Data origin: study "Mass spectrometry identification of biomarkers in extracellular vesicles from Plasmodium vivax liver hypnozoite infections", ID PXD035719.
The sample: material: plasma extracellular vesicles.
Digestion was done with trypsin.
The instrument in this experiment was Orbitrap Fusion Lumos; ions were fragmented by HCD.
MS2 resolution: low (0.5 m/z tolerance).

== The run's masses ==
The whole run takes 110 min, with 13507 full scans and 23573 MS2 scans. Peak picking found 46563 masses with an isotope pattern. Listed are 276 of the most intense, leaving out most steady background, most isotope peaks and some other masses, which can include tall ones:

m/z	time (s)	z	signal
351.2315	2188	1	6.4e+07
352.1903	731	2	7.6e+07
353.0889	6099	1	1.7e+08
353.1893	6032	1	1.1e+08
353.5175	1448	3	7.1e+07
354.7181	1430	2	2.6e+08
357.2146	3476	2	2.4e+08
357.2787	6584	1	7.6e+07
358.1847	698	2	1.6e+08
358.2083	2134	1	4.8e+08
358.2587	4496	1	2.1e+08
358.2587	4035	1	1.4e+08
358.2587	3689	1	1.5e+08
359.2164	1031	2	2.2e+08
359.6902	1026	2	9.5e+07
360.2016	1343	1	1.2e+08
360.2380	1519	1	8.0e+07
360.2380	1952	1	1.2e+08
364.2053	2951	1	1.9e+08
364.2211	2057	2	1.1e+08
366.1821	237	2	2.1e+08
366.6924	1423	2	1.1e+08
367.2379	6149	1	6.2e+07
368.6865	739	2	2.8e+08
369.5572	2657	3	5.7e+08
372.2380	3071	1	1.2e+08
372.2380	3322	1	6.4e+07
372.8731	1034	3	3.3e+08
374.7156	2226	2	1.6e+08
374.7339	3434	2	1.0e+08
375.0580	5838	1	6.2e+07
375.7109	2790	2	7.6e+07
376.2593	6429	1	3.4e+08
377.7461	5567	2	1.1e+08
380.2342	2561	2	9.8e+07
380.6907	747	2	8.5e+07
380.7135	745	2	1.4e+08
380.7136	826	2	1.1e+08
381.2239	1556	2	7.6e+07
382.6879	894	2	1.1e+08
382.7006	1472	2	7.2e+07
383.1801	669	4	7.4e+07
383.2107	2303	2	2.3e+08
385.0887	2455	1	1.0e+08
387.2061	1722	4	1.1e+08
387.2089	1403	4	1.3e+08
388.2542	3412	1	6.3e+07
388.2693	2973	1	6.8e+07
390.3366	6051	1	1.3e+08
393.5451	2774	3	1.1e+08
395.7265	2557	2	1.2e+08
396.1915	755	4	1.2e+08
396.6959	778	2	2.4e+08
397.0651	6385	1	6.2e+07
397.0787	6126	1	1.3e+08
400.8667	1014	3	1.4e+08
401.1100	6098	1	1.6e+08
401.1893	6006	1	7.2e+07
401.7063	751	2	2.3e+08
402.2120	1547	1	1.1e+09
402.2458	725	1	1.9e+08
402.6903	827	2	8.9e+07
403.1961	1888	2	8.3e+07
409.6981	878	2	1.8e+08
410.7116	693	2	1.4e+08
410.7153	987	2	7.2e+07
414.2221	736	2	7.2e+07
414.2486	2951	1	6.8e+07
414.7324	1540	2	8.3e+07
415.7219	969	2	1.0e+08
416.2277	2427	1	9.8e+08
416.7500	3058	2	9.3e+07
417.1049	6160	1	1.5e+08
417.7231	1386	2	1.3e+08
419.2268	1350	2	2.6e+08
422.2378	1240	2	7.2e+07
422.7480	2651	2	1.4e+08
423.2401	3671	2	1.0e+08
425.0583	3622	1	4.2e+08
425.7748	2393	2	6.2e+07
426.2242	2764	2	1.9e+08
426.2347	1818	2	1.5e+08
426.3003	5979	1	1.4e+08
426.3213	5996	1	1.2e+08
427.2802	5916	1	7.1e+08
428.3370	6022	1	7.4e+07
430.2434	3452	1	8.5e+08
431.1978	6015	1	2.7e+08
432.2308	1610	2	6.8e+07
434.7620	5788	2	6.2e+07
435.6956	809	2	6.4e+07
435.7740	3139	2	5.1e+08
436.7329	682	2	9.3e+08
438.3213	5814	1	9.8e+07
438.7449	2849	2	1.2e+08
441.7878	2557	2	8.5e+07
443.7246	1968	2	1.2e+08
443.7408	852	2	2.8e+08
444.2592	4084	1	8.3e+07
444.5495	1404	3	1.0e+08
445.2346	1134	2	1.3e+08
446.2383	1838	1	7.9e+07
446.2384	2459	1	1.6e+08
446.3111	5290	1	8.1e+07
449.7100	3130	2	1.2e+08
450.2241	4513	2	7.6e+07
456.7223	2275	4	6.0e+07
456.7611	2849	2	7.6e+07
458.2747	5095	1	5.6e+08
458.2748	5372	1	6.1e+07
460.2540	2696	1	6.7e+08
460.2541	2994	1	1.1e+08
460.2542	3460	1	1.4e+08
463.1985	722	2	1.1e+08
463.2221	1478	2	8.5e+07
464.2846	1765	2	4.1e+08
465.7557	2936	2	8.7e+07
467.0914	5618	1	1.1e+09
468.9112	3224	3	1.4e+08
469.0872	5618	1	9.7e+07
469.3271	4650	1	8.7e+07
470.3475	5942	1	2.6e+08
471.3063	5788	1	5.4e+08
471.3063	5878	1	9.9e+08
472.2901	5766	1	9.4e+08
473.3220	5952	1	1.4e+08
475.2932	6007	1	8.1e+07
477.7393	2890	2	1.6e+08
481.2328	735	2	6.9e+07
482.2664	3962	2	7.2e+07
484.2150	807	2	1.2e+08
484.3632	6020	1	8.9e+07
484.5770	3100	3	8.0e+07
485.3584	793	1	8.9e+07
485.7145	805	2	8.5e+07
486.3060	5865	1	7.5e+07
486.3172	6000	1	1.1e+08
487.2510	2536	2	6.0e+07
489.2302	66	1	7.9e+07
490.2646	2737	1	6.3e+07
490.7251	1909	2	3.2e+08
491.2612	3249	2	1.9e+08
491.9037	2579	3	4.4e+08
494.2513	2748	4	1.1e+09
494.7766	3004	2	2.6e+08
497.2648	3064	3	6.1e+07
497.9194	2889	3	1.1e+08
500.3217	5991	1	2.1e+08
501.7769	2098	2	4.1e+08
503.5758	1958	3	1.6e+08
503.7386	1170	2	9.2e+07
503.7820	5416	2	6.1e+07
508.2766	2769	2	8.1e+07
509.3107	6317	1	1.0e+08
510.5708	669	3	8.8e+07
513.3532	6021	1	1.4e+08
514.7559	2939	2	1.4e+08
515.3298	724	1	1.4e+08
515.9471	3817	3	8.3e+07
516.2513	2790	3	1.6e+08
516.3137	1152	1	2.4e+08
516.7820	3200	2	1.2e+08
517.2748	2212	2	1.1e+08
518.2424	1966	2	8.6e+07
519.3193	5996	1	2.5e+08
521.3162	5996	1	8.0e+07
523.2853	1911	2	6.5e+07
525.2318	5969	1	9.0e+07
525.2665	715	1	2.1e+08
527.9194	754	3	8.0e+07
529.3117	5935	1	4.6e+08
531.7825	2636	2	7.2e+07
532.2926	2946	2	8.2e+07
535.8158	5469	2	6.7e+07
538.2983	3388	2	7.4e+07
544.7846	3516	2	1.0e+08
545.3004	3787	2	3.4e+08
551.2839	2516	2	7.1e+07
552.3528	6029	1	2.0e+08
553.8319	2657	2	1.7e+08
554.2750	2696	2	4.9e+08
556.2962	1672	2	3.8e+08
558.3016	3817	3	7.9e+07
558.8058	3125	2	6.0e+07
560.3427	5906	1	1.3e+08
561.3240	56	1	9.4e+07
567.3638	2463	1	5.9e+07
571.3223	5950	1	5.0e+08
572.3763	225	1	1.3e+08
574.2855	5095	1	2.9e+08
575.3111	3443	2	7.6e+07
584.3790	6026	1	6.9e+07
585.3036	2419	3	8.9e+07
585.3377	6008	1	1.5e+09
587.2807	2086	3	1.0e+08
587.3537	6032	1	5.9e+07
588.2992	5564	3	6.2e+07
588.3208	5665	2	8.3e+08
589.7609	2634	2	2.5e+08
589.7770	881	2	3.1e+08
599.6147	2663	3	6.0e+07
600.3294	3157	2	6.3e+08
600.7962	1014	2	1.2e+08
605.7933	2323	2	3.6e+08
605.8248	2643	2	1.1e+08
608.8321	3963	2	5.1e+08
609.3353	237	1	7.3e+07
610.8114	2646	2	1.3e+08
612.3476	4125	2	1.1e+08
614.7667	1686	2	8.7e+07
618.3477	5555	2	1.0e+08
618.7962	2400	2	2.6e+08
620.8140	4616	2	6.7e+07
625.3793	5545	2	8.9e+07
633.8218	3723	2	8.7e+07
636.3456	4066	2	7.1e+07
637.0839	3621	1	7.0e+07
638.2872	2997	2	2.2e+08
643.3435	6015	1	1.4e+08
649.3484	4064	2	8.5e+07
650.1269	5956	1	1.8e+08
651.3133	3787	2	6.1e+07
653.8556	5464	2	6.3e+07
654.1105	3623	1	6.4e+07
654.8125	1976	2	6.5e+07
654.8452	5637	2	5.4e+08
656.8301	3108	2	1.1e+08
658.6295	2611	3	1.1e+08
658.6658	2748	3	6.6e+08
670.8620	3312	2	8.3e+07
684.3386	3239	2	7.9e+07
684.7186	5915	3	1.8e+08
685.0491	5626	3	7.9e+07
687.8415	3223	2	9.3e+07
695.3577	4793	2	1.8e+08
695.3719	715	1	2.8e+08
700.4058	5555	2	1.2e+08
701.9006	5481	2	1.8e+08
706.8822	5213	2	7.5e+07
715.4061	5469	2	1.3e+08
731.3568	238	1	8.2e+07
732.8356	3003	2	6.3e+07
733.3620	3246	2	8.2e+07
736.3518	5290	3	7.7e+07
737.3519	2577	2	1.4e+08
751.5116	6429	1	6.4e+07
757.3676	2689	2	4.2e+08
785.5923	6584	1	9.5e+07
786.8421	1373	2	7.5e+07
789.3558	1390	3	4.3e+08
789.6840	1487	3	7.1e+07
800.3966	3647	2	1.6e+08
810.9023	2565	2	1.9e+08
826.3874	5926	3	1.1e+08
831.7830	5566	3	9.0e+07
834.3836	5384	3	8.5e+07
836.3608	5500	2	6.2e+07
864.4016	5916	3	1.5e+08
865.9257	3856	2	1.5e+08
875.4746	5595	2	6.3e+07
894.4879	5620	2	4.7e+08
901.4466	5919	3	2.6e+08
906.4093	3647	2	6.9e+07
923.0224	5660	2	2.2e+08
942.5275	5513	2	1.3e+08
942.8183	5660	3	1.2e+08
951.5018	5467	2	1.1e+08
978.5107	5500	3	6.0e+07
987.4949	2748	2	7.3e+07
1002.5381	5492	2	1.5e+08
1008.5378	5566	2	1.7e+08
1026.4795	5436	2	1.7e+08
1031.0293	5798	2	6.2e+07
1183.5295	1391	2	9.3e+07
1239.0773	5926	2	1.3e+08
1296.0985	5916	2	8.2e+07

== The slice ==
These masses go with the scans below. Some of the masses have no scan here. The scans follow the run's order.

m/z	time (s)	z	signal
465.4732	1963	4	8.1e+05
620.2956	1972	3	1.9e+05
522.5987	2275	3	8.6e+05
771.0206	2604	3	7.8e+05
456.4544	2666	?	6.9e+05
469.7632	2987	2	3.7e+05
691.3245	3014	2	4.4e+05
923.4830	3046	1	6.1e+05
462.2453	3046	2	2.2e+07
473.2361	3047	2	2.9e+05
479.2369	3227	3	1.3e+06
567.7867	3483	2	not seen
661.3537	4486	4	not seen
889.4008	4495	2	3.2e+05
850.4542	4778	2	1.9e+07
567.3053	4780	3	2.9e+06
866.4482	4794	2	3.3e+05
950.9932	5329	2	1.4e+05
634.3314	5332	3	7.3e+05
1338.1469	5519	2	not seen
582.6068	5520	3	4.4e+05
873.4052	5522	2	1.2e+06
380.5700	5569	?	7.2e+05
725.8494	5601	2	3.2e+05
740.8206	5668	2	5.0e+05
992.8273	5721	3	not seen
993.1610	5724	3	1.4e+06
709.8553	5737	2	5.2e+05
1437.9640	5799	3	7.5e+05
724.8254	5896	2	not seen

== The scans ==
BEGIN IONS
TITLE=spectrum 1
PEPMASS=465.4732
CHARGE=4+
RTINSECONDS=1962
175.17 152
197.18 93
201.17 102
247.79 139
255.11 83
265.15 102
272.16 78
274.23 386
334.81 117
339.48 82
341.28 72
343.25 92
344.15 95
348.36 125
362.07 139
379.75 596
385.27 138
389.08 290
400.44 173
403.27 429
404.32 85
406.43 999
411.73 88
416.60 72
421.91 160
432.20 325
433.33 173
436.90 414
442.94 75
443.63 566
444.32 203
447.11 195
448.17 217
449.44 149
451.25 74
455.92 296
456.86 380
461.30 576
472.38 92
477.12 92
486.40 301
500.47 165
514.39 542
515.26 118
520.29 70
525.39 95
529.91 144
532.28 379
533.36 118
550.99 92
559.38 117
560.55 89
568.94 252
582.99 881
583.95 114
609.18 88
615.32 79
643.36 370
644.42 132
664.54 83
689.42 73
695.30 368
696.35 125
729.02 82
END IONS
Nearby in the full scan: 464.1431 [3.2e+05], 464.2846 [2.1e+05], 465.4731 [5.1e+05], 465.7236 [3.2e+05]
Best candidate: DRLEEVREHM(diox)EEVR
Conf.: 90%
Matched peaks: 175.17 -> y1; 255.11 -> b2-NH3; 272.16 -> b2; 274.23 -> y2; 348.36 -> y5^2+; 385.27 -> b3; 403.27 -> y3; 404.32 -> y3 isotope; 406.43 -> y9^3+; 416.60 -> y6^2+; 461.30 -> precursor-H2O^4+; 514.39 -> b8^2+ or b4; 532.28 -> y4; 533.36 -> y4 isotope; 559.38 -> y8^2+; 582.99 -> b9^2+; 615.32 -> a5; 643.36 -> b5; 644.42 -> b5 isotope; 664.54 -> b10^2+ or y10-H2O^2+; 695.30 -> y5; 696.35 -> y5 isotope; 729.02 -> b11^2+ or y11-H2O^2+

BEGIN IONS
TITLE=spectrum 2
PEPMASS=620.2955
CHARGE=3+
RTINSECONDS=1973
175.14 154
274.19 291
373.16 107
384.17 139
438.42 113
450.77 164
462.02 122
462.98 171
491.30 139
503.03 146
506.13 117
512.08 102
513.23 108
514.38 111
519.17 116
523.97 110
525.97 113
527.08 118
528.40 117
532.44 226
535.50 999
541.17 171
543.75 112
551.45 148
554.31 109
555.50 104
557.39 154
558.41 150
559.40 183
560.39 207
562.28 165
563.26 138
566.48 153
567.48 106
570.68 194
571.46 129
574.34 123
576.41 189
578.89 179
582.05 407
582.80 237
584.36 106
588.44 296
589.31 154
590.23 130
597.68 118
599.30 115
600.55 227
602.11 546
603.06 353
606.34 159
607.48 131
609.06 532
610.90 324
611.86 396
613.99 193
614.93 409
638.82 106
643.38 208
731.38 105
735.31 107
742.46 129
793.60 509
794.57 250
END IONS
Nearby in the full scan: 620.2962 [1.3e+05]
Same neutral mass as scan 1, in a different charge state and at about the same time. Shared peaks include that scan's b5, y1, y2, y4 and y8^2+.
Best candidate: DRLEEVREHM(diox)EEVR
Conf.: 90%
Matched peaks: 175.14 -> y1; 274.19 -> y2; 514.38 -> b4 or b8^2+; 532.44 -> y4; 559.40 -> y8^2+; 582.05 -> y13^3+; 609.06 -> y9^2+; 643.38 -> b5; 742.46 -> b6; 793.60 -> b12^2+

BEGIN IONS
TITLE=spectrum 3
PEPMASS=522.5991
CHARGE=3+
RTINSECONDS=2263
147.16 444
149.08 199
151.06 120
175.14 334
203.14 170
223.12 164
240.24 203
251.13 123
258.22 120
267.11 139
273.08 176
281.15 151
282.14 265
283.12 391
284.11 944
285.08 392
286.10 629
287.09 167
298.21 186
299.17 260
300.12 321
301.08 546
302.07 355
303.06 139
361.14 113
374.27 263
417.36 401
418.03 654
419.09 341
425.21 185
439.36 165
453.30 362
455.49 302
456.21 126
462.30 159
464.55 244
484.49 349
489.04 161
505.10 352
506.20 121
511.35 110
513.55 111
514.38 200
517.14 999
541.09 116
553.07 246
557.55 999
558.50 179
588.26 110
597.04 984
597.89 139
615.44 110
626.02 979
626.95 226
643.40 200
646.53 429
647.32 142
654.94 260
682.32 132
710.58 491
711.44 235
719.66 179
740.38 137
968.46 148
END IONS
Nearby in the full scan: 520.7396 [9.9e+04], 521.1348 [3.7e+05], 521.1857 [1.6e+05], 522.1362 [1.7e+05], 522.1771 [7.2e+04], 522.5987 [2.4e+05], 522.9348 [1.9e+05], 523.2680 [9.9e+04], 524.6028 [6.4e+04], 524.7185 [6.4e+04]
Best candidate: DSLHWQRPGDVQK
Conf.: 99%
Matched peaks: 147.16 -> y1; 175.14 -> a2; 203.14 -> b2; 258.22 -> y2-NH3; 298.21 -> b3-H2O; 374.27 -> y3; 453.30 -> b4; 455.49 -> y11^3+ or y8-H2O^2+; 462.30 -> b7^2+; 464.55 -> y8^2+; 484.49 -> y12^3+; 557.55 -> y9^2+; 597.04 -> b10^2+; 626.02 -> y10^2+; 643.40 -> y6; 646.53 -> b11^2+; 682.32 -> y11^2+; 710.58 -> b12^2+

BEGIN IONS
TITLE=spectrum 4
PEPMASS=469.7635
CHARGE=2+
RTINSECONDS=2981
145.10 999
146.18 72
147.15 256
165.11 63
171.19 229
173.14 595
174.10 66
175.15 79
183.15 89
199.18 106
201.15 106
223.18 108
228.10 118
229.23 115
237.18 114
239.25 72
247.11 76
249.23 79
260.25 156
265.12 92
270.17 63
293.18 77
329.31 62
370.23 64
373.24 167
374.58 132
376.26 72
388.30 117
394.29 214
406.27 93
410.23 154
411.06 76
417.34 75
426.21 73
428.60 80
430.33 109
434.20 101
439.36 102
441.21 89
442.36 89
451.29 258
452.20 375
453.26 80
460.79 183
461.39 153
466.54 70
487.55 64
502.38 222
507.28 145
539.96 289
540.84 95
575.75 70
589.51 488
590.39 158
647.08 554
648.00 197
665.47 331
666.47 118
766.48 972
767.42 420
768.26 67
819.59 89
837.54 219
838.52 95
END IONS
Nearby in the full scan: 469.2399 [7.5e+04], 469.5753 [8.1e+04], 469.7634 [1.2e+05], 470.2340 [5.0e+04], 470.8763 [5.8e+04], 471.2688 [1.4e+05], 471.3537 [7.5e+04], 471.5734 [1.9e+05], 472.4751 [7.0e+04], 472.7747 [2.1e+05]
Best candidate: TATYELLK
Conf.: 99%
Matched peaks: 145.10 -> a2; 147.15 -> y1; 173.14 -> b2; 260.25 -> y2; 373.24 -> y3; 460.79 -> precursor-H2O^2+; 502.38 -> y4; 665.47 -> y5; 666.47 -> y5 isotope; 766.48 -> y6; 767.42 -> y6 isotope; 837.54 -> y7; 838.52 -> y7 isotope

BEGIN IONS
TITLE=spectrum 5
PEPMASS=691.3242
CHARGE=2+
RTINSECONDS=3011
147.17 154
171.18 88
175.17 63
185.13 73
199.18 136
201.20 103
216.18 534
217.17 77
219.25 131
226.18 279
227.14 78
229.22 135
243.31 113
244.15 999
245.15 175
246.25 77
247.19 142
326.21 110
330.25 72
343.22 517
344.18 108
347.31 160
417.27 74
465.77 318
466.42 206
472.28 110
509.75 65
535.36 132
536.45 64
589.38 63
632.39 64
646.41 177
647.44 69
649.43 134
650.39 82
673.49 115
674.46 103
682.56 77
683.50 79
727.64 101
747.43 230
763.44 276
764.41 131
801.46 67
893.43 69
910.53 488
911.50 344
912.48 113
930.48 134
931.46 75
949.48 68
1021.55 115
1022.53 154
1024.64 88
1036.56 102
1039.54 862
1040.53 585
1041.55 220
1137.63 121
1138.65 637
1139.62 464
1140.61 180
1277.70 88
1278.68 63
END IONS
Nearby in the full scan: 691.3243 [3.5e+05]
Best candidate: NEVEFNNGMTVK
Conf.: 99%
Matched peaks: 147.17 -> y1; 216.18 -> a2; 226.18 -> b2-H2O; 229.22 -> y2-NH3; 244.15 -> b2; 246.25 -> y2; 326.21 -> b3-NH3; 330.25 -> y3-NH3; 343.22 -> b3; 347.31 -> y3; 472.28 -> b4; 535.36 -> y5; 632.39 -> y6-NH3; 649.43 -> y6; 682.56 -> precursor-H2O^2+; 763.44 -> y7; 764.41 -> y7 isotope; 893.43 -> y8-NH3; 910.53 -> y8; 911.50 -> y8 isotope; 1021.55 -> y9-H2O; 1022.53 -> y9-NH3; 1039.54 -> y9; 1040.53 -> y9 isotope; 1138.65 -> y10; 1139.62 -> y10 isotope

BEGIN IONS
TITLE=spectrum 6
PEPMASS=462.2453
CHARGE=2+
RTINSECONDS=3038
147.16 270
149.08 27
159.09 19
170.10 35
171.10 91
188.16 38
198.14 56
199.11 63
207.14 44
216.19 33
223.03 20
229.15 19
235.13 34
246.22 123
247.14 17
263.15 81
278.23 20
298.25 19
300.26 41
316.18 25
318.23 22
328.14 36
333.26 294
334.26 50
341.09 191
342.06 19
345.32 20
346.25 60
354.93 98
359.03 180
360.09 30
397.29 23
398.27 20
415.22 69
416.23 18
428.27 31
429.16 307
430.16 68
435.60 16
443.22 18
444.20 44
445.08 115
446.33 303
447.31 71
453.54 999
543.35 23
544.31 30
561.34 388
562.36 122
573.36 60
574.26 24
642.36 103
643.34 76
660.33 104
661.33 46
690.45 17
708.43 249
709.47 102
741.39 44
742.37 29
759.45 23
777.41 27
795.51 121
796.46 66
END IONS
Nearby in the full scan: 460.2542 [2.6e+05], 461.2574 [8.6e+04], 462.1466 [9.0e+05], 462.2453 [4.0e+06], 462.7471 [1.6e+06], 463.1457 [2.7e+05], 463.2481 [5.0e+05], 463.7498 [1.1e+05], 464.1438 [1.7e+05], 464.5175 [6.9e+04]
Best candidate: QSFDLSVK
Conf.: 99%
Matched peaks: 147.16 -> y1; 188.16 -> a2; 198.14 -> b2-H2O; 199.11 -> b2-NH3; 216.19 -> b2; 246.22 -> y2; 316.18 -> y3-NH3; 333.26 -> y3; 345.32 -> b3-H2O; 346.25 -> b3-NH3; 354.93 -> y6^2+; 428.27 -> y4-H2O; 446.33 -> y4; 447.31 -> y4 isotope; 453.54 -> precursor-H2O^2+; 543.35 -> y5-H2O; 544.31 -> y5-NH3; 561.34 -> y5; 562.36 -> y5 isotope; 573.36 -> b5-H2O; 660.33 -> b6-H2O; 690.45 -> y6-H2O; 708.43 -> y6; 709.47 -> y6 isotope; 759.45 -> b7-H2O; 795.51 -> y7; 796.46 -> y7 isotope

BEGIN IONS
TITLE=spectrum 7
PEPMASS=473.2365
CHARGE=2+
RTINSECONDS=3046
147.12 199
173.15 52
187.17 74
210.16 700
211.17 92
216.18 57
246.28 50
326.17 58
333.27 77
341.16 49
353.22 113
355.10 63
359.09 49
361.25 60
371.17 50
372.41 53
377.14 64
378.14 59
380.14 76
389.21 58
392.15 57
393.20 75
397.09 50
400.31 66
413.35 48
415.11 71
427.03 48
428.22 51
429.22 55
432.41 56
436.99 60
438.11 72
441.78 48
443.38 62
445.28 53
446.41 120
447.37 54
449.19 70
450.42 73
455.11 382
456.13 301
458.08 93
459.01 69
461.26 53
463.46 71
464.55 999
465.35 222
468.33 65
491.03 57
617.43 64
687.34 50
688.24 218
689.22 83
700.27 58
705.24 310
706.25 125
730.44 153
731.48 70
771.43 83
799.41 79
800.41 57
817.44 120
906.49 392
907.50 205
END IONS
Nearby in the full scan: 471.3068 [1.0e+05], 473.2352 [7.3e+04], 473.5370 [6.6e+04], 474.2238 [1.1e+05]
Relative to scan 6, this peptide measures about 21.98 Da heavier. Recurring here: that scan's b2, y1, y2, y3 and y4. Shifted by that mass: that scan's y6 to 730.44, y7 to 817.44.
Best candidate: QSFDLSVK and a sodium ion in place of a proton (+21.982 Da), position not fixed by the fragments
Conf.: 90%
Matched peaks: 147.12 -> y1; 216.18 -> b2; 246.28 -> y2; 333.27 -> y3; 446.41 -> y4; 464.55 -> precursor-H2O^2+; 700.27 -> b6; 730.44 -> y6; 731.48 -> y6 isotope; 771.43 -> a7; 817.44 -> y7

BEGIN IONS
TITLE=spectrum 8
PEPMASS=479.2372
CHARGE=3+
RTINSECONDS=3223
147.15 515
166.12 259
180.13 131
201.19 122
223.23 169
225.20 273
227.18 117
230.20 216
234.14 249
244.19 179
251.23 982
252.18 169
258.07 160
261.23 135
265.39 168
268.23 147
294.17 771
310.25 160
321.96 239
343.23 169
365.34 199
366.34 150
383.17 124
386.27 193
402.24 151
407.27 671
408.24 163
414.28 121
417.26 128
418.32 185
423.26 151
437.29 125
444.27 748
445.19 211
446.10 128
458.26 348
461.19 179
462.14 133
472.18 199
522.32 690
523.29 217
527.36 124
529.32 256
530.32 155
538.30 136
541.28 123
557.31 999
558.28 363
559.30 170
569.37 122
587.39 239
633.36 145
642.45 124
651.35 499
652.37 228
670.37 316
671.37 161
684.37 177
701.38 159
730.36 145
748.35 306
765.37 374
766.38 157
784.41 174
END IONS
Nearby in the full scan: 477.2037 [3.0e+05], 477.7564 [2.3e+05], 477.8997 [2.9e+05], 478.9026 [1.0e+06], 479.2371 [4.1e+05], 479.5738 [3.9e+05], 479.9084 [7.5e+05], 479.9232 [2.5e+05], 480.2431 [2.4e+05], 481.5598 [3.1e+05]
Best candidate: YFVM(ox)NLIEDFK at M+1
Conf.: 90%
Matched peaks: 147.15 -> y1; 294.17 -> y2; 538.30 -> y4; 557.31 -> b4; 558.28 -> b4 isotope; 651.35 -> y5; 652.37 -> y5 isotope; 784.41 -> b6

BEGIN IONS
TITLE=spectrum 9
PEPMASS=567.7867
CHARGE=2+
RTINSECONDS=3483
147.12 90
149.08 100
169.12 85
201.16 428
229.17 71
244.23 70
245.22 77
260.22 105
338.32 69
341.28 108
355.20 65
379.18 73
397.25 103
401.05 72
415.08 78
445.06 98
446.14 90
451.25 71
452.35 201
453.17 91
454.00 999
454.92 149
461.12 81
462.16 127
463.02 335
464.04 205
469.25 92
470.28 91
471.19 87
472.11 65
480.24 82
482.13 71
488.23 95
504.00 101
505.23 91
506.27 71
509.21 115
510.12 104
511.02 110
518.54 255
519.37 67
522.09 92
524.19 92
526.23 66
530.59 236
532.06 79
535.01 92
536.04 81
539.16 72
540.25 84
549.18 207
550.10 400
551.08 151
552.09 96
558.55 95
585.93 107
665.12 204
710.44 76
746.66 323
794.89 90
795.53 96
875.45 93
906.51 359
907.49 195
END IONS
Best candidate: DIPVDSPELK and a sodium ion in place of a proton (+21.982 Da), position not fixed by the fragments
Conf.: 90%
Matched peaks: 147.12 -> y1; 201.16 -> a2; 229.17 -> b2; 260.22 -> y2; 397.25 -> a4; 454.00 -> y8^2+; 469.25 -> y4-NH3; 710.44 -> y6; 746.66 -> b7; 875.45 -> b8; 906.51 -> y8; 907.49 -> y8 isotope

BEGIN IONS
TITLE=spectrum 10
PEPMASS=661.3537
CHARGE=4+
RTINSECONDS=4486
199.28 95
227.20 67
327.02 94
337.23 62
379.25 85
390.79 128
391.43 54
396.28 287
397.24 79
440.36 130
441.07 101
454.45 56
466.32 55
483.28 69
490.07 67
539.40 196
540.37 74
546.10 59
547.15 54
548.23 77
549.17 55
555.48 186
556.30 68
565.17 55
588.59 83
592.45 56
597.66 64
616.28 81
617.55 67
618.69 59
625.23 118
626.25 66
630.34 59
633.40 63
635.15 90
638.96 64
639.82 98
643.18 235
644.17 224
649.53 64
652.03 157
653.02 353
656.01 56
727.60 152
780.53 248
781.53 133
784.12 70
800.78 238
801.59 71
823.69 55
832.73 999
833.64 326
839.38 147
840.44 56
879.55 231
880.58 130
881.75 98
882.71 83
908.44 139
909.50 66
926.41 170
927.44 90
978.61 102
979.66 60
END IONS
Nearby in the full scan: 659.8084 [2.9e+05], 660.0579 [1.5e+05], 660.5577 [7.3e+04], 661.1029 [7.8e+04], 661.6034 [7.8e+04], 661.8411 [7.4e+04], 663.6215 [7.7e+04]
Best candidate: RLPGDIQVVPIGVGPHANM(ox)QELER at M+1
Conf.: 85%
Matched peaks: 327.02 -> b6^2+; 390.79 -> b7^2+; 396.28 -> a4; 440.36 -> b8^2+; 539.40 -> b5; 540.37 -> b5 isotope; 555.48 -> y15^3+; 588.59 -> y16^3+; 649.53 -> y11^2+; 727.60 -> y13^2+; 780.53 -> b7; 781.53 -> b7 isotope; 784.12 -> y14^2+; 832.73 -> y15^2+; 879.55 -> b8; 880.58 -> b8 isotope; 978.61 -> b9; 979.66 -> b9 isotope

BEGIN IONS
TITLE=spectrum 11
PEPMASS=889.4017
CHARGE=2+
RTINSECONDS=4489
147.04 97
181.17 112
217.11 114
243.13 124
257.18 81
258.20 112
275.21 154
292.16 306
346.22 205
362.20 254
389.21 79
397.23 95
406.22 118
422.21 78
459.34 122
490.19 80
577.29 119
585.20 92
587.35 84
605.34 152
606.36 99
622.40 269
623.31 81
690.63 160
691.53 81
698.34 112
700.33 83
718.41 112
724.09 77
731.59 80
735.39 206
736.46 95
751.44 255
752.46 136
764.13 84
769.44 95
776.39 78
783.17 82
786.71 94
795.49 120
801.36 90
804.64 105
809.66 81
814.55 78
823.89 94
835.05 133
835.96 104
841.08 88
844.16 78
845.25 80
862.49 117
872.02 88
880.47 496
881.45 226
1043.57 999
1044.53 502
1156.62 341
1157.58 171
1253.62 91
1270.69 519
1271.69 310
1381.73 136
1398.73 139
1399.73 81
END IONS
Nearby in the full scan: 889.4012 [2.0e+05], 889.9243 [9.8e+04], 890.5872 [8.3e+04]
Best candidate: DTYQNLYEEM(diox)LAQK
Conf.: 85%
Matched peaks: 147.04 -> y1; 217.11 -> b2; 257.18 -> y2-H2O; 258.20 -> y2-NH3; 275.21 -> y2; 346.22 -> y3; 362.20 -> b3-H2O; 459.34 -> y4; 490.19 -> b4-H2O; 605.34 -> b5-NH3 or y5-NH3; 622.40 -> y5 or b5; 718.41 -> b6-NH3; 735.39 -> b6; 736.46 -> b6 isotope; 751.44 -> y6; 752.46 -> y6 isotope; 862.49 -> y7-H2O; 1043.57 -> y8; 1044.53 -> y8 isotope; 1156.62 -> y9; 1157.58 -> y9 isotope; 1253.62 -> y10-NH3; 1270.69 -> y10; 1271.69 -> y10 isotope; 1381.73 -> y11-NH3; 1398.73 -> y11; 1399.73 -> y11 isotope

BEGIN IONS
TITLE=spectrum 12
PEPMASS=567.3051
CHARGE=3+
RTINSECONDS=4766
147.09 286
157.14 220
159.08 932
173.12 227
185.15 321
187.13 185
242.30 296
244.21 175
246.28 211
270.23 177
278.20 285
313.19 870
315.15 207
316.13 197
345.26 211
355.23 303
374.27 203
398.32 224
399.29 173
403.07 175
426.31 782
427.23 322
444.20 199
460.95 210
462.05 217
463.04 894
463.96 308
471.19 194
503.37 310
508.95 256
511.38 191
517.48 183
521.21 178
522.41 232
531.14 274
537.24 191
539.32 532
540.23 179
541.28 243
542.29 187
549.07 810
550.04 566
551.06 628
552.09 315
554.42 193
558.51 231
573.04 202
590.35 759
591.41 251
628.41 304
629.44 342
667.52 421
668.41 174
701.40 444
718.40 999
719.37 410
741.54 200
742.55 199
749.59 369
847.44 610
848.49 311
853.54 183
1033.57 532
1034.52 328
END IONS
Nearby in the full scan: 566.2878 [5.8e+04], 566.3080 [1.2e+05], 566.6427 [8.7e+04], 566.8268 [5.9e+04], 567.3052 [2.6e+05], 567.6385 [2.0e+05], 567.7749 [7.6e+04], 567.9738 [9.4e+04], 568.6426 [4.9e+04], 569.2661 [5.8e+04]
Best candidate: IAQLLQWEQSEQVK
Conf.: 99%
Matched peaks: 147.09 -> y1; 157.14 -> a2; 159.08 -> W immonium; 185.15 -> b2; 246.28 -> y2; 313.19 -> b3; 374.27 -> y3; 398.32 -> a4; 426.31 -> b4; 503.37 -> y4; 511.38 -> a5; 517.48 -> y8^2+; 522.41 -> b5-NH3; 539.32 -> b5; 540.23 -> b5 isotope; 590.35 -> y5; 591.41 -> y5 isotope; 667.52 -> b6; 668.41 -> b6 isotope; 718.40 -> y6; 719.37 -> y6 isotope; 847.44 -> y7; 848.49 -> y7 isotope; 853.54 -> b7; 1033.57 -> y8; 1034.52 -> y8 isotope

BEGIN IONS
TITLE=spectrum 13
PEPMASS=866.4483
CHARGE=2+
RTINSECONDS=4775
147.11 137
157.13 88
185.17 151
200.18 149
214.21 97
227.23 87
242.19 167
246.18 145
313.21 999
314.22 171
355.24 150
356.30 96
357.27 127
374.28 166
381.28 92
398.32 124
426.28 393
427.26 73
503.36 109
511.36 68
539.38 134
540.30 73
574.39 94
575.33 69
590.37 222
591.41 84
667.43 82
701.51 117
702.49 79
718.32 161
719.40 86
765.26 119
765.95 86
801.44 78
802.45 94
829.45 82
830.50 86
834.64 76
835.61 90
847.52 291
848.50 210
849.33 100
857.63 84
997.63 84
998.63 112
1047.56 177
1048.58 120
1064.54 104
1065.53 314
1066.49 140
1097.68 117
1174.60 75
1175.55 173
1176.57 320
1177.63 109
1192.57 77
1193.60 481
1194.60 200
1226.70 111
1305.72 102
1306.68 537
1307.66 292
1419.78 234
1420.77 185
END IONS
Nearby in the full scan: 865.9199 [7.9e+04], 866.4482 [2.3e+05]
Against scan 12, this peptide measures about 31.99 Da heavier. Recurring here: scan 12's b6, y1, y2, y3, y4, y5, y6 and y7. Moved by the same mass: scan 12's y8 to 1065.53.
Best candidate: IAQLLQW(diox)EQSEQVK
Conf.: 90%
Matched peaks: 147.11 -> y1; 157.13 -> a2; 185.17 -> b2; 246.18 -> y2; 313.21 -> b3; 357.27 -> y3-NH3; 374.28 -> y3; 398.32 -> a4; 426.28 -> b4; 427.26 -> b4 isotope; 503.36 -> y4; 511.36 -> a5; 539.38 -> b5; 590.37 -> y5; 591.41 -> y5 isotope; 667.43 -> b6; 718.32 -> y6; 719.40 -> y6 isotope; 829.45 -> y7-H2O; 847.52 -> y7; 857.63 -> precursor-H2O^2+; 997.63 -> b8-NH3; 1065.53 -> y8; 1066.49 -> y8 isotope; 1175.55 -> y9-H2O; 1176.57 -> y9-NH3; 1177.63 -> y9-NH3 isotope; 1193.60 -> y9; 1194.60 -> y9 isotope; 1306.68 -> y10; 1307.66 -> y10 isotope; 1419.78 -> y11; 1420.77 -> y11 isotope

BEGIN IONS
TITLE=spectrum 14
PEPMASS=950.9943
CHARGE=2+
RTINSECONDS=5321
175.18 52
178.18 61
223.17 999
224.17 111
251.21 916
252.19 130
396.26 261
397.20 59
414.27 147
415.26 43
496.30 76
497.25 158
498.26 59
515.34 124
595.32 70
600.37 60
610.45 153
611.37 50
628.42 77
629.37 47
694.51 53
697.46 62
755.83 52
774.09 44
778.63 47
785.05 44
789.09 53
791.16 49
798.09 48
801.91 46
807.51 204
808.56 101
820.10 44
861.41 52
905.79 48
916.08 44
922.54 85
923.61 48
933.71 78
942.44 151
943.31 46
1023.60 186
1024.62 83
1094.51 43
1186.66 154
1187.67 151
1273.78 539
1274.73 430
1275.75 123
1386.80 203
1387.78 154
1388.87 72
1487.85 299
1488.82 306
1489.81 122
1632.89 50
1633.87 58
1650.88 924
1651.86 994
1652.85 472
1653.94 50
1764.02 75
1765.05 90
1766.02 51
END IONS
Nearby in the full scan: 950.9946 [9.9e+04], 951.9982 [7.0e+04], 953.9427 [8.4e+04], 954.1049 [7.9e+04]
Best candidate: HIYTISYTDLVVASYR
Conf.: 99%
Matched peaks: 175.18 -> y1; 223.17 -> a2; 251.21 -> b2; 396.26 -> b3-H2O; 414.27 -> b3; 415.26 -> b3 isotope; 496.30 -> y4; 497.25 -> b4-H2O; 515.34 -> b4; 595.32 -> y5; 600.37 -> a5; 610.45 -> b5-H2O; 628.42 -> b5; 694.51 -> y6; 697.46 -> b6-H2O; 807.51 -> y7; 808.56 -> y7 isotope; 922.54 -> y8; 923.61 -> y8 isotope; 1023.60 -> y9; 1024.62 -> y9 isotope; 1094.51 -> b9; 1186.66 -> y10; 1273.78 -> y11; 1274.73 -> y11 isotope; 1386.80 -> y12; 1487.85 -> y13; 1488.82 -> y13 isotope; 1632.89 -> y14-H2O; 1633.87 -> y14-NH3; 1650.88 -> y14; 1651.86 -> y14 isotope; 1764.02 -> y15; 1765.05 -> y15 isotope

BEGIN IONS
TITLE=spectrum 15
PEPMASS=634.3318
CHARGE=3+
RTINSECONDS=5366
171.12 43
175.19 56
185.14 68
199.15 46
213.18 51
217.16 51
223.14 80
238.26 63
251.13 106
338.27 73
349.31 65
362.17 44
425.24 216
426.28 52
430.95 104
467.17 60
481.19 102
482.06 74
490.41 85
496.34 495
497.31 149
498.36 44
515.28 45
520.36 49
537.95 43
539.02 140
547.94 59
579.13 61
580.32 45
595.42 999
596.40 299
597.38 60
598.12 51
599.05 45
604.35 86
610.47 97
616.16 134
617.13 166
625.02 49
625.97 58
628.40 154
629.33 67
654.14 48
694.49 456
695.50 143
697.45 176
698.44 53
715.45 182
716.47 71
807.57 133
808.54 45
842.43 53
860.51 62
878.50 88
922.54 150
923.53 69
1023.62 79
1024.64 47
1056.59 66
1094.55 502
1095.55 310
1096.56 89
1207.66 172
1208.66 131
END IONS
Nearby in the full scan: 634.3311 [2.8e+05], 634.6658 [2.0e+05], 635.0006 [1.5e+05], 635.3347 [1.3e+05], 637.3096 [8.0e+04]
Same neutral mass as scan 14, in a different charge state. Shared peaks include scan 14's b9, y1, y4, y5, y6, y7, y8 and y9.
Best candidate: HIYTISYTDLVVASYR
Conf.: 99%
Matched peaks: 175.19 -> y1; 213.18 -> y3^2+; 223.14 -> a2; 251.13 -> b2; 338.27 -> y2; 425.24 -> y3; 426.28 -> y3 isotope; 490.41 -> b8^2+; 496.34 -> y4; 515.28 -> b4; 539.02 -> b9-H2O^2+; 547.94 -> b9^2+; 595.42 -> y5; 596.40 -> y5 isotope; 604.35 -> b10^2+; 610.47 -> b5-H2O; 628.40 -> b5; 629.33 -> b5 isotope; 654.14 -> b11^2+; 694.49 -> y6; 695.50 -> y6 isotope; 697.45 -> b6-H2O; 698.44 -> b6-H2O isotope; 715.45 -> b6; 716.47 -> b6 isotope; 807.57 -> y7; 808.54 -> y7 isotope; 860.51 -> b7-H2O; 878.50 -> b7; 922.54 -> y8; 923.53 -> y8 isotope; 1023.62 -> y9; 1024.64 -> y9 isotope; 1094.55 -> b9; 1095.55 -> b9 isotope; 1207.66 -> b10; 1208.66 -> b10 isotope

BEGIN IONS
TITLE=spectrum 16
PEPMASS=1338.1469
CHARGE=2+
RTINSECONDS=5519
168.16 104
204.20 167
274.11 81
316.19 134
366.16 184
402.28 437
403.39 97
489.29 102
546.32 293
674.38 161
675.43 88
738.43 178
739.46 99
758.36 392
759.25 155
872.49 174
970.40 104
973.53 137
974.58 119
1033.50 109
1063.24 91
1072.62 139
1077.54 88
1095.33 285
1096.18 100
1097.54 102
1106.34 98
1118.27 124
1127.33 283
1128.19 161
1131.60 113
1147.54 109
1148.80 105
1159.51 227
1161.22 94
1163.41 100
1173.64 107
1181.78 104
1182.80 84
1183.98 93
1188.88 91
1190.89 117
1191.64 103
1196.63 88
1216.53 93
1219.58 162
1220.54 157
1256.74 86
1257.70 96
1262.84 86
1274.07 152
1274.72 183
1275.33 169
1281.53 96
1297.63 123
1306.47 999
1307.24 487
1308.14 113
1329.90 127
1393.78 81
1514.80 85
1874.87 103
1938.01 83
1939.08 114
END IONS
Best candidate: FFKPAM(ox)PFDLM(ox)VFVTNPDGSPASK
Conf.: 99%
Matched peaks: 402.28 -> y4; 403.39 -> y4 isotope; 489.29 -> y5; 546.32 -> y6; 738.43 -> b6; 739.46 -> b6 isotope; 758.36 -> y8; 759.25 -> y8 isotope; 872.49 -> y9; 973.53 -> y10; 1072.62 -> y11; 1097.54 -> b9; 1118.27 -> y21-H2O^2+; 1127.33 -> y21^2+; 1219.58 -> y12; 1220.54 -> y12 isotope; 1938.01 -> y18; 1939.08 -> y18 isotope

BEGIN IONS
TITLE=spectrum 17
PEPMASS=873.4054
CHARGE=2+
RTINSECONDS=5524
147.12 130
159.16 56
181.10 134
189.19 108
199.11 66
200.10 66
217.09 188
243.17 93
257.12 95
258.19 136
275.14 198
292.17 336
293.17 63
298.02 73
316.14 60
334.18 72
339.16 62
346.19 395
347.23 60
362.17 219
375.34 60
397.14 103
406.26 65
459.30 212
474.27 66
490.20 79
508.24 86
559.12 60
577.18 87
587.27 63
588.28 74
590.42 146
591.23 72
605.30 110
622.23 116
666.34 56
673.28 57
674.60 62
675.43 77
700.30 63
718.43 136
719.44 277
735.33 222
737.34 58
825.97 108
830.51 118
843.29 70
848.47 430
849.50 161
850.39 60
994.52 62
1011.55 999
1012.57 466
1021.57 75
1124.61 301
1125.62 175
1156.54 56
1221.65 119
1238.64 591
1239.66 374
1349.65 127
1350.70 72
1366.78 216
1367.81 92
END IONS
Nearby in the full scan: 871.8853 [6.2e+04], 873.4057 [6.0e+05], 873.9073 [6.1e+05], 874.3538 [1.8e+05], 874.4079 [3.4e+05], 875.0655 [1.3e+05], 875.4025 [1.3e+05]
Compared with scan 11, this peptide measures about 31.99 Da lighter. Recurring here: scan 11's b2, b6, y1, y2, y3 and y4. Shifted by that mass: that scan's y6 to 719.44, y8 to 1011.55, y9 to 1124.61, y10 to 1238.64, y11 to 1366.78.
Best candidate: DTYQNLYEEMLAQK
Conf.: 99%
Matched peaks: 147.12 -> y1; 189.19 -> a2; 199.11 -> b2-H2O; 200.10 -> b2-NH3; 217.09 -> b2; 257.12 -> y2-H2O; 258.19 -> y2-NH3; 275.14 -> y2; 346.19 -> y3; 362.17 -> b3-H2O; 459.30 -> y4; 490.20 -> b4-H2O; 508.24 -> b4; 590.42 -> y5; 591.23 -> y5 isotope; 605.30 -> b5-NH3; 622.23 -> b5; 718.43 -> b6-NH3; 719.44 -> y6; 735.33 -> b6; 830.51 -> y7-H2O; 848.47 -> y7; 849.50 -> y7 isotope; 994.52 -> y8-NH3; 1011.55 -> y8; 1012.57 -> y8 isotope; 1124.61 -> y9; 1125.62 -> y9 isotope; 1156.54 -> b9; 1221.65 -> y10-NH3; 1238.64 -> y10; 1239.66 -> y10 isotope; 1349.65 -> y11-NH3; 1350.70 -> y11-NH3 isotope; 1366.78 -> y11; 1367.81 -> y11 isotope

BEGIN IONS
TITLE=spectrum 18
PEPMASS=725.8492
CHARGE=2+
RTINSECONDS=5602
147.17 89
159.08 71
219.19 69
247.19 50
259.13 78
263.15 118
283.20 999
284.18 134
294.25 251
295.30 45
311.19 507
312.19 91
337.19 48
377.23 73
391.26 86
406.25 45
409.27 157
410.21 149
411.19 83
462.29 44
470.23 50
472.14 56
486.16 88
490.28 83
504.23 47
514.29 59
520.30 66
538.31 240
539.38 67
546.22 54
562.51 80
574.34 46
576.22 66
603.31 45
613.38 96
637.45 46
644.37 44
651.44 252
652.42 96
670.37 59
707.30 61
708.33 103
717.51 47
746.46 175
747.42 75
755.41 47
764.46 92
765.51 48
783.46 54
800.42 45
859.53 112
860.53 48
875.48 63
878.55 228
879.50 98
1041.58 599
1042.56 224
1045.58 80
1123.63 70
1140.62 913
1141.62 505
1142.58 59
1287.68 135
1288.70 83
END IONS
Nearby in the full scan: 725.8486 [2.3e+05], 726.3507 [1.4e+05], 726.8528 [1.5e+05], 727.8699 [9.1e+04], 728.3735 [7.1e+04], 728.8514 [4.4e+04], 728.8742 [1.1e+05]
Best candidate: YFVM(diox)NLIEDFK
Conf.: 90%
Matched peaks: 147.17 -> y1; 283.20 -> a2; 294.25 -> y2; 311.19 -> b2; 391.26 -> y3-H2O; 409.27 -> y3; 520.30 -> y4-H2O; 538.31 -> y4; 539.38 -> y4 isotope; 644.37 -> y10^2+; 651.44 -> y5; 652.42 -> y5 isotope; 670.37 -> b5-NH3; 746.46 -> y6-H2O; 764.46 -> y6; 765.51 -> y6 isotope; 783.46 -> b6-NH3; 800.42 -> b6; 878.55 -> y7; 879.50 -> y7 isotope; 1041.58 -> y8; 1042.56 -> b8; 1123.63 -> y9-NH3; 1140.62 -> y9; 1141.62 -> y9 isotope; 1287.68 -> y10; 1288.70 -> y10 isotope

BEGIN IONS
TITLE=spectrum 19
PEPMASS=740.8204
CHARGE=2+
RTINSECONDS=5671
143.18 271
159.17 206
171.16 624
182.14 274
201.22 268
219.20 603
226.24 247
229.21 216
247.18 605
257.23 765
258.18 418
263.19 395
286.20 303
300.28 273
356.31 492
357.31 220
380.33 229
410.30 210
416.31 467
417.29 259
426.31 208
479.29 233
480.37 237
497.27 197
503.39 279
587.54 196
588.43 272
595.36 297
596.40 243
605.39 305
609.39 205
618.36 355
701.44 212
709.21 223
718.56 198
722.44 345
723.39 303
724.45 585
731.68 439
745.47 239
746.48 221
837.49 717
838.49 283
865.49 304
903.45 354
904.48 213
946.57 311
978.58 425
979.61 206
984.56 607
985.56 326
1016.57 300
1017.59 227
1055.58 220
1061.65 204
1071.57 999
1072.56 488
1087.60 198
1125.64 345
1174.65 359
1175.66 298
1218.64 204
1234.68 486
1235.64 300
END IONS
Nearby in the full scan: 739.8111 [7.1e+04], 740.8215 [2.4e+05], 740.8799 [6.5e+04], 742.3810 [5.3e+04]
Best candidate: DMYSFLEDM(diox)GLK
Conf.: 90%
Matched peaks: 219.20 -> a2; 229.21 -> b2-H2O; 247.18 -> b2; 300.28 -> y3-NH3; 410.30 -> b3; 479.29 -> b4-H2O; 480.37 -> y4; 497.27 -> b4; 595.36 -> y5; 724.45 -> y6; 731.68 -> precursor-H2O^2+; 837.49 -> y7; 838.49 -> y7 isotope; 984.56 -> y8; 985.56 -> y8 isotope; 1071.57 -> y9; 1072.56 -> y9 isotope; 1234.68 -> y10; 1235.64 -> y10 isotope

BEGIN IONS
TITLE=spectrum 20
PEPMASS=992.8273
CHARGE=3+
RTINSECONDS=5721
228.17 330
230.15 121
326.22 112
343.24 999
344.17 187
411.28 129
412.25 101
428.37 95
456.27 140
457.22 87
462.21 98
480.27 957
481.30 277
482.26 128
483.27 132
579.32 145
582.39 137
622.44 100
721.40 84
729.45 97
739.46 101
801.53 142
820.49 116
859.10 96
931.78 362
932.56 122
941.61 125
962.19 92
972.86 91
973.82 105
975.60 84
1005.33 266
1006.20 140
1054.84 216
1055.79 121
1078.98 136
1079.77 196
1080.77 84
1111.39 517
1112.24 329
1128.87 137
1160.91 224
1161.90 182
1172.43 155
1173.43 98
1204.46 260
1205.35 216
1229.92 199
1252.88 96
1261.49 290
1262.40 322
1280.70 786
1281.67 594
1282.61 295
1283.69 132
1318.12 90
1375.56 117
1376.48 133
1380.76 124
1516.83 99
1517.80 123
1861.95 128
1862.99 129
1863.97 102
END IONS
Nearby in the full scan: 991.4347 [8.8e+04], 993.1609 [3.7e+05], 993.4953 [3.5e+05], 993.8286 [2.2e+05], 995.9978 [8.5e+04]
Best candidate: LNDLNSVLVM[+15.9949]PTFHVPFTDLQVPSC[+45.9877]K
Conf.: 90%
Matched peaks: 228.17 -> b2; 326.22 -> b3-NH3; 343.24 -> b3; 456.27 -> b4; 462.21 -> y4-H2O; 480.27 -> y4; 481.30 -> y4 isotope; 579.32 -> y5; 739.46 -> b7-NH3; 820.49 -> y7; 931.78 -> y16^2+; 962.19 -> b17-H2O^2+; 1005.33 -> y17^2+; 1054.84 -> y18^2+; 1078.98 -> b19^2+; 1111.39 -> y19^2+; 1160.91 -> y20^2+; 1204.46 -> y21^2+; 1261.49 -> y22^2+; 1280.70 -> y11; 1281.67 -> y11 isotope; 1318.12 -> y23^2+; 1375.56 -> y24^2+; 1516.83 -> y13; 1861.95 -> y16; 1862.99 -> y16 isotope

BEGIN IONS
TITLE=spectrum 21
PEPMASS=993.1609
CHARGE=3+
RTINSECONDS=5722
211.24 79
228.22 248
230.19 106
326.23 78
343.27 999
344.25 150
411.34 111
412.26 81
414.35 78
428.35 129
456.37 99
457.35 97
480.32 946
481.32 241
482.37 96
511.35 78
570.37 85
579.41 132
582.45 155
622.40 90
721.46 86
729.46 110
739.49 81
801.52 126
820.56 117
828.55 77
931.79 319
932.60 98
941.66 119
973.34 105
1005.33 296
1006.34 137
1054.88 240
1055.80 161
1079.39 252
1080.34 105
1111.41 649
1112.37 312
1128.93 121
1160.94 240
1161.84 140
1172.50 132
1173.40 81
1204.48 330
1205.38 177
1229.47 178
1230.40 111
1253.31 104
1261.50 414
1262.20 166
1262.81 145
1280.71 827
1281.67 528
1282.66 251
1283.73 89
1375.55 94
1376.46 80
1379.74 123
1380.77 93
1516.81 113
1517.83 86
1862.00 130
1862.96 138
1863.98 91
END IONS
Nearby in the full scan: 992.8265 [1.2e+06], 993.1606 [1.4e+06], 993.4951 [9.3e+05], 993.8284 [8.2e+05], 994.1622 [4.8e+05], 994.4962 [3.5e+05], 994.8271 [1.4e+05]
Best candidate: LNDLNSVLVM[+15.9949]PTFHVPFTDLQVPSC[+45.9877]K at M+1
Conf.: 85%
Matched peaks: 211.24 -> b2-NH3; 228.22 -> b2; 326.23 -> b3-NH3; 343.27 -> b3; 428.35 -> a4; 456.37 -> b4; 480.32 -> y4; 481.32 -> y4 isotope; 570.37 -> b5; 579.41 -> y5; 739.49 -> b7-NH3; 820.56 -> y7; 931.79 -> y16^2+; 1005.33 -> y17^2+; 1054.88 -> y18^2+; 1079.39 -> b19^2+; 1111.41 -> y19^2+; 1160.94 -> y20^2+; 1204.48 -> y21^2+; 1261.50 -> y22^2+; 1262.81 -> y11-H2O; 1280.71 -> y11; 1281.67 -> y11 isotope; 1375.55 -> y24^2+; 1379.74 -> y12; 1380.77 -> y12 isotope; 1516.81 -> y13; 1517.83 -> y13 isotope; 1862.00 -> y16; 1862.96 -> y16 isotope

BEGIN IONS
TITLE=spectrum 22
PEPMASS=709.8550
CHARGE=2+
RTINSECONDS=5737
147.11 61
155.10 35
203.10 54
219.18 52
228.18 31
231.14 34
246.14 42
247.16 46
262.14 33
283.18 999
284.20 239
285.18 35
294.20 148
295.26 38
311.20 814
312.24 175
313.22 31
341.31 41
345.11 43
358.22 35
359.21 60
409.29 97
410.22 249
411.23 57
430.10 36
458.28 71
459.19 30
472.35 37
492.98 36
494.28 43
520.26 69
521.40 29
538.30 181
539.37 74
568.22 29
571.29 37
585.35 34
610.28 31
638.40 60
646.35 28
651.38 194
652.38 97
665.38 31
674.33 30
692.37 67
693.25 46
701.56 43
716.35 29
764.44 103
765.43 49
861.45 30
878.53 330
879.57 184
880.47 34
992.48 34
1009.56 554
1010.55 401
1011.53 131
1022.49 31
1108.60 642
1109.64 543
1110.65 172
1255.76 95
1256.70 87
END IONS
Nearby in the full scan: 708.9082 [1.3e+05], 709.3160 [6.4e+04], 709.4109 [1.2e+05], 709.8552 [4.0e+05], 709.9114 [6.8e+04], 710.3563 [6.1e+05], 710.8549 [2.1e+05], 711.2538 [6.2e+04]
Against scan 18, the neutral mass is about 31.99 Da lighter. The peaks in common include scan 18's b2, y1, y2, y3, y4, y5, y6 and y7. Moved by the same mass: that scan's y8 to 1009.56, y9 to 1108.60, y10 to 1255.76.
Best candidate: YFVMNLIEDFK
Conf.: 99%
Matched peaks: 147.11 -> y1; 283.18 -> a2; 294.20 -> y2; 311.20 -> b2; 409.29 -> y3; 410.22 -> b3; 411.23 -> b3 isotope; 520.26 -> y4-H2O; 521.40 -> y4-H2O isotope; 538.30 -> y4; 539.37 -> y4 isotope; 638.40 -> b5-NH3; 651.38 -> y5; 652.38 -> y5 isotope; 764.44 -> y6; 765.43 -> y6 isotope; 861.45 -> y7-NH3; 878.53 -> y7; 879.57 -> y7 isotope; 1009.56 -> y8; 1108.60 -> y9; 1109.64 -> y9 isotope; 1255.76 -> y10; 1256.70 -> y10 isotope

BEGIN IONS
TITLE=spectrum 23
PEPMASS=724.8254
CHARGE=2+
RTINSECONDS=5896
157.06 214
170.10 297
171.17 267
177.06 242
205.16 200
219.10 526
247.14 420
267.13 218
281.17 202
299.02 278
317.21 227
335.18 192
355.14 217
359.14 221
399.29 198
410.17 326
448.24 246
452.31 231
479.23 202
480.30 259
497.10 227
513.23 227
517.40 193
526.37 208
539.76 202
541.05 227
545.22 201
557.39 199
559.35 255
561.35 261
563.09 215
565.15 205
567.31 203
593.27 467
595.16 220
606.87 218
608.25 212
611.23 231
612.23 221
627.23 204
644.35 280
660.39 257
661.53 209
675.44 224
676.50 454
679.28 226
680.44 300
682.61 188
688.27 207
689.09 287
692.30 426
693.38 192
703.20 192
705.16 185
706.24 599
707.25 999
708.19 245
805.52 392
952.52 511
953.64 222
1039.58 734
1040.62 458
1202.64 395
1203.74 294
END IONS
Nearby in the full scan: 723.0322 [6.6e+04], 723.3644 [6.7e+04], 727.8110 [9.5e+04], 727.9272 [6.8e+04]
Compared with scan 19, this peptide measures about 31.99 Da lighter. Recurring here: scan 19's b2, b3 and b4. Moved by the same mass: that scan's y4 to 448.24, y6 to 692.30, y7 to 805.52, y8 to 952.52, y9 to 1039.58.
Best candidate: DMYSFLEDMGLK
Conf.: 99%
Matched peaks: 219.10 -> a2; 247.14 -> b2; 317.21 -> y3; 410.17 -> b3; 448.24 -> y4; 479.23 -> b4-H2O; 497.10 -> b4; 644.35 -> b5; 692.30 -> y6; 693.38 -> y6 isotope; 805.52 -> y7; 952.52 -> y8; 953.64 -> y8 isotope; 1039.58 -> y9; 1040.62 -> y9 isotope; 1202.64 -> y10; 1203.74 -> y10 isotope

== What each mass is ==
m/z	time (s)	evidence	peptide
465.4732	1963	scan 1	DRLEEVREHM(diox)EEVR
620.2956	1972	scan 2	DRLEEVREHM(diox)EEVR
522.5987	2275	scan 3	DSLHWQRPGDVQK
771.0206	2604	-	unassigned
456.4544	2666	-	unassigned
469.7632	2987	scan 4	TATYELLK
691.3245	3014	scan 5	NEVEFNNGMTVK
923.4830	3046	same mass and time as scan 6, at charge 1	QSFDLSVK
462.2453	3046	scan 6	QSFDLSVK
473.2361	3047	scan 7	QSFDLSVK with a sodium ion in place of a proton (+21.982 Da); the site is not settled
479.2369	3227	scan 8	YFVM(ox)NLIEDFK at M+1
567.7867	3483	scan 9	DIPVDSPELK plus a sodium ion in place of a proton (+21.982 Da), site not determined
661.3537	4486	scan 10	RLPGDIQVVPIGVGPHANM(ox)QELER at M+1
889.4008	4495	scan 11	DTYQNLYEEM(diox)LAQK
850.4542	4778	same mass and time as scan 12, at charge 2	IAQLLQWEQSEQVK
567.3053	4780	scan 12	IAQLLQWEQSEQVK
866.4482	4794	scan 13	IAQLLQW(diox)EQSEQVK
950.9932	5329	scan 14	HIYTISYTDLVVASYR
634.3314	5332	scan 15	HIYTISYTDLVVASYR
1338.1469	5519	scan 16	FFKPAM(ox)PFDLM(ox)VFVTNPDGSPASK
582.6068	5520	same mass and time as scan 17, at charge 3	DTYQNLYEEMLAQK
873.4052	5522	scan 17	DTYQNLYEEMLAQK
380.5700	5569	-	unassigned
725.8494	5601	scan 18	YFVM(diox)NLIEDFK
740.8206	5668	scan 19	DMYSFLEDM(diox)GLK
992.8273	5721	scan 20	LNDLNSVLVM[+15.9949]PTFHVPFTDLQVPSC[+45.9877]K
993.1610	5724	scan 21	LNDLNSVLVM[+15.9949]PTFHVPFTDLQVPSC[+45.9877]K at M+1
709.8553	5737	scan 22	YFVMNLIEDFK
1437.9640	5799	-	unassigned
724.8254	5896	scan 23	DMYSFLEDMGLK